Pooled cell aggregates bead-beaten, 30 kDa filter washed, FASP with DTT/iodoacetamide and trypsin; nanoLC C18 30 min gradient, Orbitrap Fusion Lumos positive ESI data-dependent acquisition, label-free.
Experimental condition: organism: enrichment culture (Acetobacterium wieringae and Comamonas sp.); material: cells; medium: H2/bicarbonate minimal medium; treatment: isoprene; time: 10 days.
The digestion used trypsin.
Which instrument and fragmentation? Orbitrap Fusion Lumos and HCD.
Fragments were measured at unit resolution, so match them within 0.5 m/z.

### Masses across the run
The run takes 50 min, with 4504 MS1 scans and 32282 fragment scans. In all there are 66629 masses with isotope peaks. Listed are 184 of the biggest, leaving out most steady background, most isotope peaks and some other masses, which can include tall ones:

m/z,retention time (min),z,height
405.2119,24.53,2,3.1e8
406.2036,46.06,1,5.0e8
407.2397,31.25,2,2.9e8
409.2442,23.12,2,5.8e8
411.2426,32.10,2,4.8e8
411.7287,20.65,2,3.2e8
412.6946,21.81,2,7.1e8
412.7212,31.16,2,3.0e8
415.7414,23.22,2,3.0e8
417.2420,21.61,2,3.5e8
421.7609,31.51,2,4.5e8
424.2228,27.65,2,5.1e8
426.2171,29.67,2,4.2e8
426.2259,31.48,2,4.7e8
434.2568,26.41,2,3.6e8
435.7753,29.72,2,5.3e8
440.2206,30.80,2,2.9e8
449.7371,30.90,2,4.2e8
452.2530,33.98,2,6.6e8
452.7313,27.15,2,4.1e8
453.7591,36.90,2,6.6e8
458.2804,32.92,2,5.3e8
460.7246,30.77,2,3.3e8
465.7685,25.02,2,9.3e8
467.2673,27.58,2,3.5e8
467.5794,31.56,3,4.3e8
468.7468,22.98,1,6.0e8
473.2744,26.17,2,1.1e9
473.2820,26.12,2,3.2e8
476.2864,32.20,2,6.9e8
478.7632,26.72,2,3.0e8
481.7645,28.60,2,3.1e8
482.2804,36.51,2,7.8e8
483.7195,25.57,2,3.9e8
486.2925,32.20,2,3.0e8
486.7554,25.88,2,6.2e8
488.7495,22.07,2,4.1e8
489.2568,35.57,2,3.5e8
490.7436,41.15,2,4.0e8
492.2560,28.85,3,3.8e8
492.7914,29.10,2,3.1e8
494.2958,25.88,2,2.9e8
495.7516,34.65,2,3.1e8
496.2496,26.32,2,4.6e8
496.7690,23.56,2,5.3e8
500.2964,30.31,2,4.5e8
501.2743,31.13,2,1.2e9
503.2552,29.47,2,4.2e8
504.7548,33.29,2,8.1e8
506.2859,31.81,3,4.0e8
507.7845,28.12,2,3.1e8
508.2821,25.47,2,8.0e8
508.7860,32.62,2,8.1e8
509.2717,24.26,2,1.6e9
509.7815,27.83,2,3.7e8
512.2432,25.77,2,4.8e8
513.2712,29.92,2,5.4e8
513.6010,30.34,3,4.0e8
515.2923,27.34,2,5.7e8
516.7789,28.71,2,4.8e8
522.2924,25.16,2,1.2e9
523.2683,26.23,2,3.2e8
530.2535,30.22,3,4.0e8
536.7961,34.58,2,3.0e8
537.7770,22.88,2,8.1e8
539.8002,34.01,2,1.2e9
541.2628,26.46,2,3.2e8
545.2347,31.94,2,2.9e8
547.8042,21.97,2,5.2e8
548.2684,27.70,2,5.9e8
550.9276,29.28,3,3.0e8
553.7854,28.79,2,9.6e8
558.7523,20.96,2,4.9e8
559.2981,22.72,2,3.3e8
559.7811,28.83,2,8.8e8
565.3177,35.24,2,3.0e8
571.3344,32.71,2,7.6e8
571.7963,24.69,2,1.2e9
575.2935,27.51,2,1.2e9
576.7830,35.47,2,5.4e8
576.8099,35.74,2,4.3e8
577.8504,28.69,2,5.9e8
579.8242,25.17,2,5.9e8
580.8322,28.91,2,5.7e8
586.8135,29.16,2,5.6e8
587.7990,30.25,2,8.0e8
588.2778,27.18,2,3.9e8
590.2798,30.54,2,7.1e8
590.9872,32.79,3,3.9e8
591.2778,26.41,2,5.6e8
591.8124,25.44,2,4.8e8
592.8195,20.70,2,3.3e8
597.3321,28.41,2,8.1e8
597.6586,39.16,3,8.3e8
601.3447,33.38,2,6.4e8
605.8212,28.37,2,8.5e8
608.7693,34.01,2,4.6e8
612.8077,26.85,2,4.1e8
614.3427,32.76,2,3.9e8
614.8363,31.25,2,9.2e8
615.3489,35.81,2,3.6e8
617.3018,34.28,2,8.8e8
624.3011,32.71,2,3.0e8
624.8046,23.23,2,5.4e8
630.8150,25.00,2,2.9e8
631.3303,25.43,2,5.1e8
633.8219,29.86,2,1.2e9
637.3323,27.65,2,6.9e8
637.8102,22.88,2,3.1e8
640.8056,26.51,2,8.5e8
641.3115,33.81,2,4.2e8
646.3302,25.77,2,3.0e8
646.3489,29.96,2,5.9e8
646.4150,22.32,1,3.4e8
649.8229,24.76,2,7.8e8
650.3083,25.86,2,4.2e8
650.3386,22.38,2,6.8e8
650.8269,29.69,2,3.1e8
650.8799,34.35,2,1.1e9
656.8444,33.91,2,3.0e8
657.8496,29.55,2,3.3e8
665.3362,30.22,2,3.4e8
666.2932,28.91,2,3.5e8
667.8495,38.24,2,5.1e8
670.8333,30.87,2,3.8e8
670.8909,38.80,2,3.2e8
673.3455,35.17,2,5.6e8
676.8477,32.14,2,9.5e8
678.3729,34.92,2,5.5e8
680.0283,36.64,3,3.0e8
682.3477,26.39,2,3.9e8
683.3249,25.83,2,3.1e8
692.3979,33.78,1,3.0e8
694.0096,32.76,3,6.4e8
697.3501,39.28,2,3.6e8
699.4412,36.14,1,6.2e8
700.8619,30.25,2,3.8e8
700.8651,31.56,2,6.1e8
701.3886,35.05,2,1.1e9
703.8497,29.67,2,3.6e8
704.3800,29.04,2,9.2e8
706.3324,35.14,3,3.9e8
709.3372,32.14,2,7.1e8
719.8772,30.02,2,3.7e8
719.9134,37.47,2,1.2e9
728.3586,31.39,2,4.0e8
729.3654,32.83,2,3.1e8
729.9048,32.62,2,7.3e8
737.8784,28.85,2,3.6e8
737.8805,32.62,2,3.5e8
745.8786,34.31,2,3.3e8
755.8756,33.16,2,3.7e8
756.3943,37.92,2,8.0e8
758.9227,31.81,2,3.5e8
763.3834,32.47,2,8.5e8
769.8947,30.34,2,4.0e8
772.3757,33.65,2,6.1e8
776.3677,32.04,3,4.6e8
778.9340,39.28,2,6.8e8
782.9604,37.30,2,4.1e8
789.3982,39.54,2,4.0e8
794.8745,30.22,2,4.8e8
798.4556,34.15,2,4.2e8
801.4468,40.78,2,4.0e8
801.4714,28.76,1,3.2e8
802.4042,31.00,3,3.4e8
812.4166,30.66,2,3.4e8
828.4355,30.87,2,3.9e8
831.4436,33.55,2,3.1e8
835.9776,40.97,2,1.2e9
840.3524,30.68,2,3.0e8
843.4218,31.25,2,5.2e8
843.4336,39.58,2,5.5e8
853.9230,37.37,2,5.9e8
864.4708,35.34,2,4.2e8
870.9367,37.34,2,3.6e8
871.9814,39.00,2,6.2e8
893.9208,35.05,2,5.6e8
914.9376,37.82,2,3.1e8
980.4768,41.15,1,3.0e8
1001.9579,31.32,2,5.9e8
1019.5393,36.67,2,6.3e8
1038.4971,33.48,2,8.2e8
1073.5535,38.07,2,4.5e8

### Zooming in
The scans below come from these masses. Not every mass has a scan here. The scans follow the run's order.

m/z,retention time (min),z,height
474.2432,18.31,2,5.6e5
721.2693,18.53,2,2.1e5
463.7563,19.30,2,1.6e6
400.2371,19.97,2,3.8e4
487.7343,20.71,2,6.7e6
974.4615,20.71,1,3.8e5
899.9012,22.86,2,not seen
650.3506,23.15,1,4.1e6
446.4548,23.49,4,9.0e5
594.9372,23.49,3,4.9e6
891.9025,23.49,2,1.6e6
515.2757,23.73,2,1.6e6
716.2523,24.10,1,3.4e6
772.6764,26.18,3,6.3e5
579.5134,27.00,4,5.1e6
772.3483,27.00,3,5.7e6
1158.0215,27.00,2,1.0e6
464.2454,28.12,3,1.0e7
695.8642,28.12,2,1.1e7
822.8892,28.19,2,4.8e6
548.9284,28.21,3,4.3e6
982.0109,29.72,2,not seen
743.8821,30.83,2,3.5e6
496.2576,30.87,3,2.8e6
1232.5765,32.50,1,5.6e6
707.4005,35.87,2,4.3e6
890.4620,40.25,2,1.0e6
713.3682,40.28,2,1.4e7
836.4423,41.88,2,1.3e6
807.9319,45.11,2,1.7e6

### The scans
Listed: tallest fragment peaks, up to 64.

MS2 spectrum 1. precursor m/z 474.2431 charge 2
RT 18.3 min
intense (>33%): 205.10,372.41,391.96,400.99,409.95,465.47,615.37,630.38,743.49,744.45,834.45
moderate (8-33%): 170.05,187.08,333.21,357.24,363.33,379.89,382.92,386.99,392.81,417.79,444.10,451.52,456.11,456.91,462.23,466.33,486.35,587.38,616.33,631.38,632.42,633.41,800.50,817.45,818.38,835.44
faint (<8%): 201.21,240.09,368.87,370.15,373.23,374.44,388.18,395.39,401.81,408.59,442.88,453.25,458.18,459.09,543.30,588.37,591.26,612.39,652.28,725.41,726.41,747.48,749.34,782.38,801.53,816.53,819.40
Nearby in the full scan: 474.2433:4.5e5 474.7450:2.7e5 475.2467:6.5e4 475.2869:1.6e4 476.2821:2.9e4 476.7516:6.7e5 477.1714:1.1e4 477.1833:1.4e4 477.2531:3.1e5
Annotation: 205.10 y2, 333.21 y3, 462.23 y4, 591.26 y5, 747.48 y6, 834.45 y7, 417.79 y7 2+, 201.21 b2, 357.24 b3, 486.35 b4, 615.37 b5, 743.49 b6, 372.41 b6 2+, 800.50 b7, 400.99 b7 2+, 187.08 y2-H2O, 816.53 y7-H2O, 817.45 y7-NH3, 725.41 b6-H2O, 726.41 b6-NH3, 782.38 b7-H2O, 587.38 a5, 465.47 precursor-H2O 2+, 616.33 b5 isotope, 744.45 b6 isotope, 801.53 b7 isotope, 835.44 y7 isotope
ID: LSREEKGE (99%)

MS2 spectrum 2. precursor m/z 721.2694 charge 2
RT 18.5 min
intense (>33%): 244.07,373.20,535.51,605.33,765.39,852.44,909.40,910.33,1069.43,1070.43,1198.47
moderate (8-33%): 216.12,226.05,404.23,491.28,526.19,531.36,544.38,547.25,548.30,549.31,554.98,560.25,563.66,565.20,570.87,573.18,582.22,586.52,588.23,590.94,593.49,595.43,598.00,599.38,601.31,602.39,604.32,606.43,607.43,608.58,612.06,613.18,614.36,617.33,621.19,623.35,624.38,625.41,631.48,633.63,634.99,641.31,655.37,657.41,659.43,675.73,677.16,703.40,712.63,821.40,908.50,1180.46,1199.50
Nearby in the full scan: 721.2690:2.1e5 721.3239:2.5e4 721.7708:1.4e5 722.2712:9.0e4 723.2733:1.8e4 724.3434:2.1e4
Annotation: 404.23 y4, 491.28 y5, 548.30 y6, 605.33 y7, 765.39 y8, 852.44 y9, 909.40 y10, 1069.43 y11, 535.51 y11 2+, 1198.47 y12, 244.07 b2, 373.20 b3, 677.16 b6, 1180.46 y12-H2O, 226.05 b2-H2O, 573.18 b5-NH3, 216.12 a2, 606.43 y7 isotope, 910.33 y10 isotope, 1070.43 y11 isotope, 1199.50 y12 isotope
ID: NEEC(cam)GSC(cam)GGSGAEK (99%)

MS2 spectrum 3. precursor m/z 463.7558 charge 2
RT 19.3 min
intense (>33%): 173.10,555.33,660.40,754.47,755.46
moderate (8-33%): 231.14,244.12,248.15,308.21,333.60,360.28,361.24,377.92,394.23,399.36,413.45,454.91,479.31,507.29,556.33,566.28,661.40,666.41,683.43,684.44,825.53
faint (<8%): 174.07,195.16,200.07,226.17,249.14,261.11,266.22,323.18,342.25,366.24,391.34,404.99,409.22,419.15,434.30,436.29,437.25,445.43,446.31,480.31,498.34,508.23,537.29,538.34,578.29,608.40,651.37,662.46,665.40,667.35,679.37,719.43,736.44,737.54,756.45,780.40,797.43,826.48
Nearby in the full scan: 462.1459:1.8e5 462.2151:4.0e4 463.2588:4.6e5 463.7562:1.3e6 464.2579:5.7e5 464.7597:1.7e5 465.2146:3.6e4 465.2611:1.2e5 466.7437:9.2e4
Annotation: 248.15 y2, 361.24 y3, 498.34 y4, 555.33 y5, 683.43 y6, 342.25 y6 2+, 754.47 y7, 377.92 y7 2+, 825.53 y8, 413.45 y8 2+, 173.10 b2, 244.12 b3, 566.28 b6, 679.37 b7, 780.40 b8, 231.14 y2-NH3, 537.29 y5-H2O, 665.40 y6-H2O, 666.41 y6-NH3, 736.44 y7-H2O, 226.17 b3-H2O, 651.37 a7, 454.91 precursor-H2O 2+, 556.33 y5 isotope, 667.35 y6-NH3 isotope, 684.44 y6 isotope, 755.46 y7 isotope, 826.48 y8 isotope
ID: TAAQGHITK (99%)

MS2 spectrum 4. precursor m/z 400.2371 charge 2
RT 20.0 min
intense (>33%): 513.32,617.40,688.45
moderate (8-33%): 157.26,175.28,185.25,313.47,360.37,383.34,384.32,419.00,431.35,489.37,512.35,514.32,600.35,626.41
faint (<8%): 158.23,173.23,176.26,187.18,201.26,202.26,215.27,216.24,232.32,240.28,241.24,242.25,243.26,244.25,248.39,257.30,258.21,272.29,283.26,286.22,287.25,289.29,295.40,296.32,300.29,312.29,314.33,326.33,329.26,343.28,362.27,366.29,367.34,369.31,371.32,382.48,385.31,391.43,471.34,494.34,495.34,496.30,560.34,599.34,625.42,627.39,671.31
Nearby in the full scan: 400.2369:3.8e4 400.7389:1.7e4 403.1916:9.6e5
Annotation: no assignments
ID: no confident match

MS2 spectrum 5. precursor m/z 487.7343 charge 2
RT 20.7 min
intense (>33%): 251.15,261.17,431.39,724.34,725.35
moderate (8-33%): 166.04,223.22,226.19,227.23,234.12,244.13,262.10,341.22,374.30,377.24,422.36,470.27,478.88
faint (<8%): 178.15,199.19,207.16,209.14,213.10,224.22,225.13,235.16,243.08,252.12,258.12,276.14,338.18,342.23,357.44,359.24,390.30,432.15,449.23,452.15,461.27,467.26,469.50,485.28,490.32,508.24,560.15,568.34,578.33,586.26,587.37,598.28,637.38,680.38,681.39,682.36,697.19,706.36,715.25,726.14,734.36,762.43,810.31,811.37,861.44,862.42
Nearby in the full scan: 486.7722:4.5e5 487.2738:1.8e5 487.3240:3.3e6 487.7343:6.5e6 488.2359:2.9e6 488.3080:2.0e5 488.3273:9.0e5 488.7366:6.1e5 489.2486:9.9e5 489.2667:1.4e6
Annotation: 276.14 y2, 377.24 y3, 508.24 y4, 637.38 y5, 724.34 y6, 861.44 y7, 431.39 y7 2+, 251.15 b2, 338.18 b3, 467.26 b4, 598.28 b5, 258.12 y2-H2O, 359.24 y3-H2O, 490.32 y4-H2O, 706.36 y6-H2O, 422.36 y7-H2O 2+, 449.23 b4-H2O, 681.39 b6-H2O, 341.22 b6-H2O 2+, 810.31 b7-H2O, 223.22 a2, 234.12 b4 2+ or b2-NH3, 478.88 precursor-H2O 2+, 725.35 y6 isotope, 811.37 b7-H2O isotope, 862.42 y7 isotope
ID: LHSEMTEK (99%)

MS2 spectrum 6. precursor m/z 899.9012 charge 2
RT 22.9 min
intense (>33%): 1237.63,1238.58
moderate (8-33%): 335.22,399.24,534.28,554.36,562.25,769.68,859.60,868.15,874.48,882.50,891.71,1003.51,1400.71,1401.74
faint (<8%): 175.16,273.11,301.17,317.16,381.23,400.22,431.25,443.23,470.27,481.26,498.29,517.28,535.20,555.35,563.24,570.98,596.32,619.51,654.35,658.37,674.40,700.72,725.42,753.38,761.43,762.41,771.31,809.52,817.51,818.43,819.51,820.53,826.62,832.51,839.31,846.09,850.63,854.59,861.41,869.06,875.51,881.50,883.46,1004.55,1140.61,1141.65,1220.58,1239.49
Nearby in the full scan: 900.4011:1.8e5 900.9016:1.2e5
Annotation: 175.16 y1, 431.25 y3, 674.40 y6, 761.43 y7, 874.48 y8, 1003.51 y9, 1140.61 y10, 570.98 y10 2+, 1237.63 y11, 619.51 y11 2+, 1400.71 y12, 769.68 y13 2+, 826.62 y14 2+, 399.24 b3, 562.25 b4, 1220.58 y11-NH3, 554.36 b9-H2O 2+, 534.28 a4, 891.71 precursor-NH3 2+, 400.22 b3 isotope, 563.24 b4 isotope, 762.41 y7 isotope, 875.51 y8 isotope, 1004.55 y9 isotope, 1141.65 y10 isotope, 1238.58 y11 isotope, 1401.74 y12 isotope
ID: M(ox)NHYPHELSGGEQQR (99%)

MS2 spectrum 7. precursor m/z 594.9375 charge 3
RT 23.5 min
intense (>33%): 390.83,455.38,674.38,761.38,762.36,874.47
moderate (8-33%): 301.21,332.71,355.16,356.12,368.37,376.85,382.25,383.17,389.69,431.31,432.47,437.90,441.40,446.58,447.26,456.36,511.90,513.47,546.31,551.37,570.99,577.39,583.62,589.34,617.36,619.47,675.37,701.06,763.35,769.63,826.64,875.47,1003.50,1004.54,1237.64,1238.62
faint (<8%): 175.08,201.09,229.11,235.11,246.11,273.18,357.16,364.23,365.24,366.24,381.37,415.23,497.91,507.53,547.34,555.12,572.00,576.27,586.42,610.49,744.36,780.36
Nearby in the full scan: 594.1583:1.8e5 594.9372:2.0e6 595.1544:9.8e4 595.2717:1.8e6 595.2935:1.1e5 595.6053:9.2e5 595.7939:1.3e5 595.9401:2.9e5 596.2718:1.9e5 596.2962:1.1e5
Relative to scan 6, this peptide measures about 16.00 Da lighter. Shared peaks include scan 6's y7, y8, y9, y10 2+, y11, y11 2+, y13 2+ and y14 2+. Shifted by that mass: scan 6's b3 to 383.17.
Annotation: 175.08 y1, 431.31 y3, 617.36 y5, 674.38 y6, 761.38 y7, 381.37 y7 2+, 874.47 y8, 437.90 y8 2+, 1003.50 y9, 570.99 y10 2+, 1237.64 y11, 619.47 y11 2+, 701.06 y12 2+, 769.63 y13 2+, 513.47 y13 3+, 826.64 y14 2+, 551.37 y14 3+, 246.11 b2, 383.17 b3, 780.36 b6, 390.83 b6 2+, 455.38 b7 2+, 511.90 b8 2+, 583.62 b10 2+, 389.69 b10 3+, 744.36 y7-NH3, 610.49 y11-H2O 2+, 229.11 b2-NH3, 355.16 a3, 546.31 b4 or b9-H2O 2+, 589.34 precursor-H2O 3+, 675.37 y6 isotope, 762.36 y7 isotope, 875.47 y8 isotope, 1004.54 y9 isotope, 1238.62 y11 isotope
ID: MNHYPHELSGGEQQR (99%)

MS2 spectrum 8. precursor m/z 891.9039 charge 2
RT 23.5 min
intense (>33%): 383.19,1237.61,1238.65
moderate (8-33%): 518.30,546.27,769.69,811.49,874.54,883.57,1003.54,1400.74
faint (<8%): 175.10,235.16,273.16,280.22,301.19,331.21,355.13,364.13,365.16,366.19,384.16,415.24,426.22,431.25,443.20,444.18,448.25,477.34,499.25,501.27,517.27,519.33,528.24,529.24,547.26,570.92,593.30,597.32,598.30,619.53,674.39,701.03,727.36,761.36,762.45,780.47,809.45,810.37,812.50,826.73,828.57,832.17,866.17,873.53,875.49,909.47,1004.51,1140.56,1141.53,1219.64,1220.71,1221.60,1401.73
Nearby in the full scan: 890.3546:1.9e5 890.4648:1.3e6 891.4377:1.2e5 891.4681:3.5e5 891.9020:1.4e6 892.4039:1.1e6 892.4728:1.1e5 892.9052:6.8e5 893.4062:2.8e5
The same neutral mass as scan 7, at another charge and at about the same time. Recurring here: that scan's y7, y8, y9, y10 2+, y11, y11 2+, y12 2+ and y13 2+.
Annotation: 431.25 y3, 674.39 y6, 761.36 y7, 874.54 y8, 1003.54 y9, 1140.56 y10, 570.92 y10 2+, 1237.61 y11, 619.53 y11 2+, 1400.74 y12, 701.03 y12 2+, 769.69 y13 2+, 383.19 b3, 546.27 b4, 1219.64 y11-H2O, 1220.71 y11-NH3, 365.16 b3-H2O, 528.24 b4-H2O, 529.24 b4-NH3, 518.30 a4, 384.16 b3 isotope, 547.26 b4 isotope, 875.49 y8 isotope, 1141.53 y10 isotope, 1221.60 y11-NH3 isotope, 1238.65 y11 isotope, 1401.73 y12 isotope
ID: MNHYPHELSGGEQQR (99%)

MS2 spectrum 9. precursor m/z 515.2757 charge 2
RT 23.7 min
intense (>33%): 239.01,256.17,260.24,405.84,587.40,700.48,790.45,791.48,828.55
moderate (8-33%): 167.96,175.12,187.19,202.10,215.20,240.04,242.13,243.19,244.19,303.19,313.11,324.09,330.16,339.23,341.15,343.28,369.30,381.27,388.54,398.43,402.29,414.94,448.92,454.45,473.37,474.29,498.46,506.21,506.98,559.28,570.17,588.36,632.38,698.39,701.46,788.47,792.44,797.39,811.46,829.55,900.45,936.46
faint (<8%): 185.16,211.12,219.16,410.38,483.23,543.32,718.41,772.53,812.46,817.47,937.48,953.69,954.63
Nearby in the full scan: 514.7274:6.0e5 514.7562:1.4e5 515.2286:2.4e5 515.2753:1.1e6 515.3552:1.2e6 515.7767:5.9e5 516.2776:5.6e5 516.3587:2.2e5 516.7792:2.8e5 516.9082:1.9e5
Annotation: 175.12 y1, 303.19 y2, 402.29 y3, 473.37 y4, 587.40 y5, 700.48 y6, 828.55 y7, 414.94 y7 2+, 202.10 b2, 330.16 b3, 811.46 y7-NH3, 185.16 b2-NH3, 313.11 b3-NH3, 506.21 precursor-H2O 2+, 474.29 y4 isotope, 588.36 y5 isotope, 701.46 y6 isotope, 812.46 y7-NH3 isotope, 829.55 y7 isotope
ID: SNQLNAVQR (99%)

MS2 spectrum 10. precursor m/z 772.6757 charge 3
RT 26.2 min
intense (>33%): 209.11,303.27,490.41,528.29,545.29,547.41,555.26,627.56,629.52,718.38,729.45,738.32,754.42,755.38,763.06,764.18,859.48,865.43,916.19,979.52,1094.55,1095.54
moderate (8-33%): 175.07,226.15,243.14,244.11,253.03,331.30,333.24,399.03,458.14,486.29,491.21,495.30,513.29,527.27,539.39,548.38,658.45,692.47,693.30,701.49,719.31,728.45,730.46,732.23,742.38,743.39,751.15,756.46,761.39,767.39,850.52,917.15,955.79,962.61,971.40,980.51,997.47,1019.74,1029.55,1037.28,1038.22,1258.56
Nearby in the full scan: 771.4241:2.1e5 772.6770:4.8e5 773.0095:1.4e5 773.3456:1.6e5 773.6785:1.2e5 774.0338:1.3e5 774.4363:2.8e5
Annotation: 175.07 y1, 303.27 y2, 555.26 y4, 718.38 y5, 865.43 y6, 979.52 y7, 490.41 y7 2+, 1094.55 y8, 629.52 y9 2+, 859.48 y13 2+, 916.19 y14 2+, 1037.28 y16 2+, 243.14 b2, 486.29 b4, 742.38 y11-H2O 2+, 850.52 y13-H2O 2+, 971.40 y15-H2O 2+, 226.15 b2-NH3, 719.31 y5 isotope, 1095.54 y8 isotope
ID: NKNELTDEDYN(deam)NFYHDKR (95%)

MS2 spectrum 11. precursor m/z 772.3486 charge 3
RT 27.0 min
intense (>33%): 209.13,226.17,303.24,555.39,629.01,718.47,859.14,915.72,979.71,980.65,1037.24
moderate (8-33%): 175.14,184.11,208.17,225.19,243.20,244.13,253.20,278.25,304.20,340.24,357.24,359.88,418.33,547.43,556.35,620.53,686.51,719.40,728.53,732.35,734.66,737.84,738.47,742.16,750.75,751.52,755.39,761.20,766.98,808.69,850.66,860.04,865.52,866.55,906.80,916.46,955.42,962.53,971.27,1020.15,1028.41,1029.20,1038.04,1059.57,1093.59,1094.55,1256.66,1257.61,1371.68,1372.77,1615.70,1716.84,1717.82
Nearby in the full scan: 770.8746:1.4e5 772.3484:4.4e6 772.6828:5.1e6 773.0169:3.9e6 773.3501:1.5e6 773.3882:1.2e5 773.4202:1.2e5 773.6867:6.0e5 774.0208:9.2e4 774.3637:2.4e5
Against scan 10, the neutral mass is about 0.98 Da lighter. Recurring here: that scan's y1, y2, y4, y5, y6, y13 2+, y14 2+ and y16 2+.
Annotation: 175.14 y1, 303.24 y2, 418.33 y3, 555.39 y4, 278.25 y4 2+, 718.47 y5, 359.88 y5 2+, 865.52 y6, 1093.59 y8, 547.43 y8 2+, 1256.66 y9, 629.01 y9 2+, 1371.68 y10, 686.51 y10 2+, 750.75 y11 2+, 1615.70 y12, 808.69 y12 2+, 1716.84 y13, 859.14 y13 2+, 915.72 y14 2+, 1037.24 y16 2+, 734.66 y17 3+, 243.20 b2, 357.24 b3, 1059.57 b9, 962.53 y7-NH3, 225.19 b2-H2O, 226.17 b2-NH3, 340.24 b3-NH3, 916.46 a8, 979.71 y7 or y15 2+, 556.35 y4 isotope, 719.40 y5 isotope, 866.55 y6 isotope, 1094.55 y8 isotope, 1257.61 y9 isotope, 1372.77 y10 isotope, 1717.82 y13 isotope
ID: NKNELTDEDYNNFYHDKR (99%)

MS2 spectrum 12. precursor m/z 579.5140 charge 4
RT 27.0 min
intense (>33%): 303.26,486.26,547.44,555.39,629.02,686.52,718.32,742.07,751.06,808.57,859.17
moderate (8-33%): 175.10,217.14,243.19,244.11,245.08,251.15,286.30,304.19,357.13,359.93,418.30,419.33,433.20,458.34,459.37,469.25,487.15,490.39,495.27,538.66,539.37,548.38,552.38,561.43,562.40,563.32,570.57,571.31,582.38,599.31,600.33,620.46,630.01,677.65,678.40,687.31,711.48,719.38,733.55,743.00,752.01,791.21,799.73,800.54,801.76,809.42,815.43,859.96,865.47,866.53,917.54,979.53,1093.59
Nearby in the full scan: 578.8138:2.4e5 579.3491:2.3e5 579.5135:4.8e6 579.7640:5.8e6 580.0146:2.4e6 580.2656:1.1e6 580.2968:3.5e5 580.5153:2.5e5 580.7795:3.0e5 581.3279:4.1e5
Same neutral mass as scan 11, in a different charge state and at about the same time. The peaks in common include that scan's y6, y8, y8 2+, y9 2+, y10 2+, y11 2+, y12 2+ and y13 2+.
Annotation: 175.10 y1, 303.26 y2, 418.30 y3, 555.39 y4, 718.32 y5, 359.93 y5 2+, 865.47 y6, 433.20 y6 2+, 979.53 y7, 490.39 y7 2+, 1093.59 y8, 547.44 y8 2+, 629.02 y9 2+, 686.52 y10 2+, 751.06 y11 2+, 808.57 y12 2+, 859.17 y13 2+, 243.19 b2, 357.13 b3, 486.26 b4, 599.31 b5, 815.43 b7, 469.25 b4-NH3, 571.31 a5, 487.15 b4 isotope, 600.33 b5 isotope, 719.38 y5 isotope, 866.53 y6 isotope
ID: NKNELTDEDYNNFYHDKR (99%)

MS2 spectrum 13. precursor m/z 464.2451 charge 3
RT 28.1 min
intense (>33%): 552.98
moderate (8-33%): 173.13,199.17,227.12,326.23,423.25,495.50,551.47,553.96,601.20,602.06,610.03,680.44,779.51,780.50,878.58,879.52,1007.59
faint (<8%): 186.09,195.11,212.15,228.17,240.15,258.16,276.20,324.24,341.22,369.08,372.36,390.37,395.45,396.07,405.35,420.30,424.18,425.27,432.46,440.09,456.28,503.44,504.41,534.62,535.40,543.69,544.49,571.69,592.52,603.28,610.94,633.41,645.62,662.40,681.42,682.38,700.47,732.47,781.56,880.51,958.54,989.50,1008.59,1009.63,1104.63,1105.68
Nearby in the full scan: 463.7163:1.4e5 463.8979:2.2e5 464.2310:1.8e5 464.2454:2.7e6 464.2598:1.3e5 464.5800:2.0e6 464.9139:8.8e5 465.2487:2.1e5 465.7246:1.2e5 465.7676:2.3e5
Annotation: 276.20 y2, 423.25 y3, 212.15 y3 2+, 551.47 y4, 680.44 y5, 779.51 y6, 390.37 y6 2+, 878.58 y7, 1007.59 y8, 504.41 y8 2+, 1104.63 y9, 552.98 y9 2+, 610.03 y10 2+, 645.62 y11 2+, 173.13 b2, 258.16 y2-H2O, 405.35 y3-H2O, 662.40 y5-H2O, 495.50 y8-H2O 2+, 424.18 y3 isotope, 681.42 y5 isotope, 780.50 y6 isotope, 879.52 y7 isotope, 1008.59 y8 isotope, 1105.68 y9 isotope
ID: TANPEVVEKFEK (99%)

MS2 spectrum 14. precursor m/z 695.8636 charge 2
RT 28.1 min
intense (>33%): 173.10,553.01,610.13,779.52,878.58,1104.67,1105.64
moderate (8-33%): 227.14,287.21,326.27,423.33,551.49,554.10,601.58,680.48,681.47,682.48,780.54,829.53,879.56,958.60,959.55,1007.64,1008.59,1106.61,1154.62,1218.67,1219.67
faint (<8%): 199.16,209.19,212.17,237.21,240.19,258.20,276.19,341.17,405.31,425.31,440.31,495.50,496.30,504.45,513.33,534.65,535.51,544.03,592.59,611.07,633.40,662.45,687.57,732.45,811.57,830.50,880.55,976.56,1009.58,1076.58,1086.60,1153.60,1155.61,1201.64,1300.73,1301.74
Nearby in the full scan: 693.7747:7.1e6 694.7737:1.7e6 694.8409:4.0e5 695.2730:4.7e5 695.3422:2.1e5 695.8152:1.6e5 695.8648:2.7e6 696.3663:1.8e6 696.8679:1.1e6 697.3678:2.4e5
Same neutral mass as scan 13, in a different charge state and at about the same time. The peaks in common include that scan's y5, y6, y7, y8, y8 2+, y9, y9 2+ and y10 2+.
Annotation: 276.19 y2, 423.33 y3, 551.49 y4, 680.48 y5, 779.52 y6, 878.58 y7, 1007.64 y8, 504.45 y8 2+, 1104.67 y9, 553.01 y9 2+, 1218.67 y10, 610.13 y10 2+, 173.10 b2, 287.21 b3, 513.33 b5, 258.20 y2-H2O, 405.31 y3-H2O, 662.45 y5-H2O, 1086.60 y9-H2O, 1201.64 y10-NH3, 681.47 y5 isotope, 780.54 y6 isotope, 879.56 y7 isotope, 1008.59 y8 isotope, 1105.64 y9 isotope, 1219.67 y10 isotope
ID: TANPEVVEKFEK (99%)

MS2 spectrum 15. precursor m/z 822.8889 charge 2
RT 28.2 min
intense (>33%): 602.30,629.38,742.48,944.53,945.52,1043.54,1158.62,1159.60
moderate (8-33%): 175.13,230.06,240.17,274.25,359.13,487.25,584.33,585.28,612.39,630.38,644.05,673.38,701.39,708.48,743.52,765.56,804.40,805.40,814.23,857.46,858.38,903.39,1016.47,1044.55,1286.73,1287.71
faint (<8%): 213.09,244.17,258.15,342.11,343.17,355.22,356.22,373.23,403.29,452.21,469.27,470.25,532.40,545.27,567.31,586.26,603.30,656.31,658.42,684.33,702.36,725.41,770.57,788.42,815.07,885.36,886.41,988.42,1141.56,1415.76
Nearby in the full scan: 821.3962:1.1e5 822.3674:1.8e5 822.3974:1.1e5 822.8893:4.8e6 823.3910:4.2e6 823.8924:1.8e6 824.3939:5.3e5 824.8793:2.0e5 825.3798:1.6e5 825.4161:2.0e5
Annotation: 175.13 y1, 274.25 y2, 403.29 y3, 532.40 y4, 629.38 y5, 742.48 y6, 857.46 y7, 944.53 y8, 1043.54 y9, 1158.62 y10, 1286.73 y11, 644.05 y11 2+, 1415.76 y12, 708.48 y12 2+, 765.56 y13 2+, 230.06 b2, 359.13 b3, 487.25 b4, 602.30 b5, 701.39 b6, 788.42 b7, 903.39 b8, 452.21 b8 2+, 1016.47 b9, 612.39 y5-NH3, 725.41 y6-NH3, 1141.56 y10-NH3, 213.09 b2-NH3, 342.11 b3-NH3, 469.27 b4-H2O, 470.25 b4-NH3, 584.33 b5-H2O, 585.28 b5-NH3, 684.33 b6-NH3, 885.36 b8-H2O, 886.41 b8-NH3, 673.38 a6, 988.42 a9, 814.23 precursor-H2O 2+, 586.26 b5-NH3 isotope, 603.30 b5 isotope, 630.38 y5 isotope, 702.36 b6 isotope, 743.52 y6 isotope, 858.38 y7 isotope, 945.52 y8 isotope, 1044.55 y9 isotope, 1159.60 y10 isotope, 1287.71 y11 isotope
ID: DNEKDVSDIPEEVR (99%)

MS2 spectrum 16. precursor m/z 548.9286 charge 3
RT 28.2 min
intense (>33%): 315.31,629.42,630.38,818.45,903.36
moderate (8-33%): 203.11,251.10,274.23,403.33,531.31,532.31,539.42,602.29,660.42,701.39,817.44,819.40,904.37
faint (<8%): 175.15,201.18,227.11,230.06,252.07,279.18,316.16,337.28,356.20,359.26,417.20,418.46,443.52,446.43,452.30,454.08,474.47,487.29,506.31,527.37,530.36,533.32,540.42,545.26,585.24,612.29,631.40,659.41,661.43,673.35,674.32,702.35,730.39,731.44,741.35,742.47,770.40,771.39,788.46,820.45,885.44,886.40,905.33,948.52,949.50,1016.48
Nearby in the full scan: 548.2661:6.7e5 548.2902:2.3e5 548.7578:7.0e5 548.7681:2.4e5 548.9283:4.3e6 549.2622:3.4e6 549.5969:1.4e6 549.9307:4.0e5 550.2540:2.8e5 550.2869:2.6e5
The same neutral mass as scan 15, at another charge and at about the same time. The peaks in common include scan 15's b8 2+, b9, y1, y2, y3, y4, y5 and y6.
Annotation: 175.15 y1, 274.23 y2, 403.33 y3, 532.31 y4, 629.42 y5, 315.31 y5 2+, 742.47 y6, 230.06 b2, 359.26 b3, 487.29 b4, 602.29 b5, 701.39 b6, 788.46 b7, 903.36 b8, 452.30 b8 2+, 1016.48 b9, 585.24 b5-NH3, 770.40 b7-H2O, 885.44 b8-H2O, 533.32 y4 isotope, 630.38 y5 isotope, 702.35 b6 isotope, 904.37 b8 isotope
ID: DNEKDVSDIPEEVR (99%)

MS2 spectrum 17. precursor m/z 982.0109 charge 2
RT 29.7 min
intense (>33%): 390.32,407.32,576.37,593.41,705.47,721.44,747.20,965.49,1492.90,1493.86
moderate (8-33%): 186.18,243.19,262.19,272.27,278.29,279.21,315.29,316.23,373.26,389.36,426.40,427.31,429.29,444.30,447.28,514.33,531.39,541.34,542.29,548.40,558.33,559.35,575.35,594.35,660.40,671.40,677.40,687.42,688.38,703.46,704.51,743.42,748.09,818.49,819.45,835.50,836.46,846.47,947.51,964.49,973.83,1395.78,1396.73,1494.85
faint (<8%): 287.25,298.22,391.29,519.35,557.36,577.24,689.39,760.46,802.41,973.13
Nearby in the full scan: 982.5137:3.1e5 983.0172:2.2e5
Annotation: 272.27 y2, 1395.78 y13, 1492.90 y14, 747.20 y14 2+, 964.49 b10, 846.47 b17 2+, 947.51 b10-NH3, 315.29 a4, 973.13 precursor-H2O 2+, 973.83 precursor-NH3 2+, 1396.73 y13 isotope, 1493.86 y14 isotope
ID: EGVGKPPEAVLETGPTEPR (20%); else NYPLANSLVNGMTTLTPR picked at isotope +1 (10%)
Another sequence also explains some of the peaks.

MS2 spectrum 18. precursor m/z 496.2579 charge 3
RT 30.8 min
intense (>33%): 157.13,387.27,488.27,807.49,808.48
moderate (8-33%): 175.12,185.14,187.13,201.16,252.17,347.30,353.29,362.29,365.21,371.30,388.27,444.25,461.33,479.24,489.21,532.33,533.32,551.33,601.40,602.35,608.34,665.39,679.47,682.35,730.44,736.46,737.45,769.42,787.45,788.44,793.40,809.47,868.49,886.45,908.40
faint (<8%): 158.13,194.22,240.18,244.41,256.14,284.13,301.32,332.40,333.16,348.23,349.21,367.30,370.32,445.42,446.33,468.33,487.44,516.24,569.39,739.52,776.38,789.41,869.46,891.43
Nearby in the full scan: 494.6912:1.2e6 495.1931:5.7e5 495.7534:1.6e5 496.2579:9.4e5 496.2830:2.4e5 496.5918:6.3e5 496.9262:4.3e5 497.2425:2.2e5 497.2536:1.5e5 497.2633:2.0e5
Annotation: 175.12 y1, 387.27 y3, 194.22 y3 2+, 488.27 y4, 601.40 y5, 301.32 y5 2+, 730.44 y6, 787.45 y7, 679.47 y12 2+, 371.30 b3, 468.33 b4, 569.39 b5, 886.45 b8, 157.13 y1-H2O, 769.42 y7-H2O, 240.18 b2-H2O, 353.29 b3-H2O, 682.35 b6-H2O, 868.49 b8-H2O, 388.27 y3 isotope, 489.21 y4 isotope, 602.35 y5 isotope, 788.44 y7 isotope
ID: EKLPTMGELTPDR (99%)

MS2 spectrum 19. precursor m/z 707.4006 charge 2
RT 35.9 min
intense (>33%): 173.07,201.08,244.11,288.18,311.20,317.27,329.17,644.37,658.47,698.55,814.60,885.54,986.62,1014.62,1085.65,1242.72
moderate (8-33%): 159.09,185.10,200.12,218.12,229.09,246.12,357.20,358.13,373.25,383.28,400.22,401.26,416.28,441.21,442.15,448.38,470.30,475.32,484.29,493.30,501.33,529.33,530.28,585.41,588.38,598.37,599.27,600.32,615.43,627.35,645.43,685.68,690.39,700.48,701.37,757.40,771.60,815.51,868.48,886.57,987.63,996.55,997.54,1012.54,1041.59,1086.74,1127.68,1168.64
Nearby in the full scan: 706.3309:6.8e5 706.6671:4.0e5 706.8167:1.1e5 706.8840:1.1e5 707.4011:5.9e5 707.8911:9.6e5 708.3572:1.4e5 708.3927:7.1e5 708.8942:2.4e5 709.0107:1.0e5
Annotation: 475.32 y4, 588.38 y5, 701.37 y6, 814.60 y7, 885.54 y8, 986.62 y9, 1085.65 y10, 201.08 b2, 329.17 b3, 529.33 b5, 311.20 b3-H2O, 173.07 a2, 400.22 a4, 501.33 a5, 698.55 precursor-H2O 2+, 815.51 y7 isotope, 886.57 y8 isotope, 987.63 y9 isotope, 1086.74 y10 isotope
ID: EAQVTALLLAQEK (99%)

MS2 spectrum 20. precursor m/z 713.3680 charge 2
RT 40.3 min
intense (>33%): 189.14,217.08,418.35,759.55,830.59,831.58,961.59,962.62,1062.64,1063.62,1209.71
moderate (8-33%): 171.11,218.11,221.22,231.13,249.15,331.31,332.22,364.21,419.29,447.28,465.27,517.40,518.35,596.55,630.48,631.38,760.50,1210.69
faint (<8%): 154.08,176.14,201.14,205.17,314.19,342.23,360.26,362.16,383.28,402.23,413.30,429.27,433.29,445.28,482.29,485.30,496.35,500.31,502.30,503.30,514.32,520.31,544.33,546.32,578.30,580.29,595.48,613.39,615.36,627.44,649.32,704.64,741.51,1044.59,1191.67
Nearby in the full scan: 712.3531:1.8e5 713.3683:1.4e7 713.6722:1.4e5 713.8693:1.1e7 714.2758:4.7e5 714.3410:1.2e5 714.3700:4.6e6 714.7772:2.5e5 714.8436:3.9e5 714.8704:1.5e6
Annotation: 331.31 y3, 418.35 y4, 517.40 y5, 630.48 y6, 759.55 y7, 830.59 y8, 961.59 y9, 1062.64 y10, 1209.71 y11, 217.08 b2, 364.21 b3, 465.27 b4, 201.14 y2-NH3, 314.19 y3-NH3, 500.31 y5-NH3, 613.39 y6-NH3, 741.51 y7-H2O, 1044.59 y10-H2O, 1191.67 y11-H2O, 596.55 y11-H2O 2+, 447.28 b4-H2O, 578.30 b5-H2O, 649.32 b6-H2O, 189.14 a2, 419.29 y4 isotope, 518.35 y5 isotope, 631.38 y6 isotope, 760.50 y7 isotope, 831.58 y8 isotope, 962.62 y9 isotope, 1063.62 y10 isotope, 1210.69 y11 isotope
ID: SEFTMAEIVSLAK (99%)

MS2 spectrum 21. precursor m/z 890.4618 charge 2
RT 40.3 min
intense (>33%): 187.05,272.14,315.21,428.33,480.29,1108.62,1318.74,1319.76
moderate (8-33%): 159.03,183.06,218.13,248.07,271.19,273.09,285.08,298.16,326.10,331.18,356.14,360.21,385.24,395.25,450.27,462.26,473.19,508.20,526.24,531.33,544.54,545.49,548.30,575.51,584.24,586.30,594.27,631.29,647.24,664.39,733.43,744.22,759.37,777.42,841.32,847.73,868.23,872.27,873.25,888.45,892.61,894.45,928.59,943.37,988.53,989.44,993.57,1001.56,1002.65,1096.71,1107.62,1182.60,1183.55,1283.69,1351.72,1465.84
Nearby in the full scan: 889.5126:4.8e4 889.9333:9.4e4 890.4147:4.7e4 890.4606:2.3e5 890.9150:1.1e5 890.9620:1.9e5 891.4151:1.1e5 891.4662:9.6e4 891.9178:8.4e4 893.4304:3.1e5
Annotation: 218.13 y2, 331.18 y3, 664.39 y6, 894.45 y8, 993.57 y9, 1108.62 y10, 1318.74 y12, 1465.84 y13, 733.43 y13 2+, 187.05 b2, 315.21 b3, 462.26 b4, 298.16 b3-NH3, 531.33 a5, 759.37 a7, 1319.76 y12 isotope
ID: SVQFPIDVTEADFIAK (99%)

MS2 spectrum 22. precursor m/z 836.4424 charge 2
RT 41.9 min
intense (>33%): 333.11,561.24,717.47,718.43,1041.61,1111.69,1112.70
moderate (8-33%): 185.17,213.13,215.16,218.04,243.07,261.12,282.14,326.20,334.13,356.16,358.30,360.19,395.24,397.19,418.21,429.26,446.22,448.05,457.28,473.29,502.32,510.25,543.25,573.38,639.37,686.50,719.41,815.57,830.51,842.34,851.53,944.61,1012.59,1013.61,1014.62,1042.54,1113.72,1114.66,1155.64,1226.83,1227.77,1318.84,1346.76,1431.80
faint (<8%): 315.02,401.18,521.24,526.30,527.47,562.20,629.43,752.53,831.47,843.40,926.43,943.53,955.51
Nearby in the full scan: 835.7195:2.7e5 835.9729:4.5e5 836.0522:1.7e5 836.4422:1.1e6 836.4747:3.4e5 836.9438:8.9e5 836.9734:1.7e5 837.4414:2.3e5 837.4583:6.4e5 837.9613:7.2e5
Annotation: 261.12 y2, 360.19 y3, 473.29 y4, 717.47 y6, 830.51 y7, 943.53 y8, 1014.62 y9, 1111.69 y10, 1226.83 y11, 218.04 b2, 333.11 b3, 446.22 b4, 561.24 b5, 842.34 b8, 955.51 b9, 243.07 y2-H2O, 315.02 b3-H2O, 543.25 b5-H2O, 418.21 a4, 562.20 b5 isotope, 718.43 y6 isotope, 831.47 y7 isotope, 843.40 b8 isotope, 1112.70 y10 isotope, 1227.77 y11 isotope
ID: C(cam)GDIDPAIIPFLVNK (99%)

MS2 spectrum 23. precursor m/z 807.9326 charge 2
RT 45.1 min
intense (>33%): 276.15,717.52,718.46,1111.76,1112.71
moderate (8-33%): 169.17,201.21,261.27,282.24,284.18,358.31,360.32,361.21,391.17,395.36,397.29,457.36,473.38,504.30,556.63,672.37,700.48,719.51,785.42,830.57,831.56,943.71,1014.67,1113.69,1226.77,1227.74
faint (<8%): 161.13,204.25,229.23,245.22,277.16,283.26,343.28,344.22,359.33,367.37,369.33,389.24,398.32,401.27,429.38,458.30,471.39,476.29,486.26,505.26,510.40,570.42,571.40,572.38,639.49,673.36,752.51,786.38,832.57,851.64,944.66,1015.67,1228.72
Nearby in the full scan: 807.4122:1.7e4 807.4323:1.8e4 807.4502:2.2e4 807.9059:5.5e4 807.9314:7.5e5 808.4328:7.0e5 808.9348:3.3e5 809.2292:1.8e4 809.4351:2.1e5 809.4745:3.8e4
Relative to scan 22, the neutral mass is about 57.02 Da lighter. Recurring here: scan 22's y3, y4, y6, y7, y8, y9, y10 and y11. Shifted by that mass: that scan's b2 to 161.13, b3 to 276.15, b4 to 389.24, b5 to 504.30, b8 to 785.42.
Annotation: 261.27 y2, 360.32 y3, 473.38 y4, 717.52 y6, 830.57 y7, 943.71 y8, 1014.67 y9, 1111.76 y10, 556.63 y10 2+, 1226.77 y11, 161.13 b2, 276.15 b3, 389.24 b4, 504.30 b5, 672.37 b7, 785.42 b8, 343.28 y3-NH3, 700.48 y6-NH3, 486.26 b5-H2O, 361.21 a4, 476.29 a5, 505.26 b5 isotope, 673.36 b7 isotope, 718.46 y6 isotope, 786.38 b8 isotope, 831.56 y7 isotope, 944.66 y8 isotope, 1015.67 y9 isotope, 1112.71 y10 isotope, 1227.74 y11 isotope
ID: CGDIDPAIIPFLVNK (99%)

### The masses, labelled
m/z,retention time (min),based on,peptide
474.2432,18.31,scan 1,LSREEKGE
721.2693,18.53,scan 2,NEEC(cam)GSC(cam)GGSGAEK
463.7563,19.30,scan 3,TAAQGHITK
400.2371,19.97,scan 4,unknown
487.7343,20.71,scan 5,LHSEMTEK
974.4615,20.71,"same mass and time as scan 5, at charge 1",LHSEMTEK
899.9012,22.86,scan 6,M(ox)NHYPHELSGGEQQR
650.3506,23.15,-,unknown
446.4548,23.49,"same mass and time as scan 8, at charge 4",MNHYPHELSGGEQQR
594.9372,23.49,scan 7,MNHYPHELSGGEQQR
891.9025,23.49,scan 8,MNHYPHELSGGEQQR
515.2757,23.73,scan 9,SNQLNAVQR
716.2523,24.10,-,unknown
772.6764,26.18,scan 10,NKNELTDEDYN(deam)NFYHDKR
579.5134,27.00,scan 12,NKNELTDEDYNNFYHDKR
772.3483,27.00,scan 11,NKNELTDEDYNNFYHDKR
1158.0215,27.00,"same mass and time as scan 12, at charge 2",NKNELTDEDYNNFYHDKR
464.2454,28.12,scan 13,TANPEVVEKFEK
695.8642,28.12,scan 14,TANPEVVEKFEK
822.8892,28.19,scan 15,DNEKDVSDIPEEVR
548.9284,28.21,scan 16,DNEKDVSDIPEEVR
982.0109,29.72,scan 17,EGVGKPPEAVLETGPTEPR (only a guess)
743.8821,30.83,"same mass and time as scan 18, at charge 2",EKLPTMGELTPDR
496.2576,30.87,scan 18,EKLPTMGELTPDR
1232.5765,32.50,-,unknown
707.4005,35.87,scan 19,EAQVTALLLAQEK
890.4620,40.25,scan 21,SVQFPIDVTEADFIAK
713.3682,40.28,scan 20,SEFTMAEIVSLAK
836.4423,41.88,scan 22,C(cam)GDIDPAIIPFLVNK
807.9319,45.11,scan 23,CGDIDPAIIPFLVNK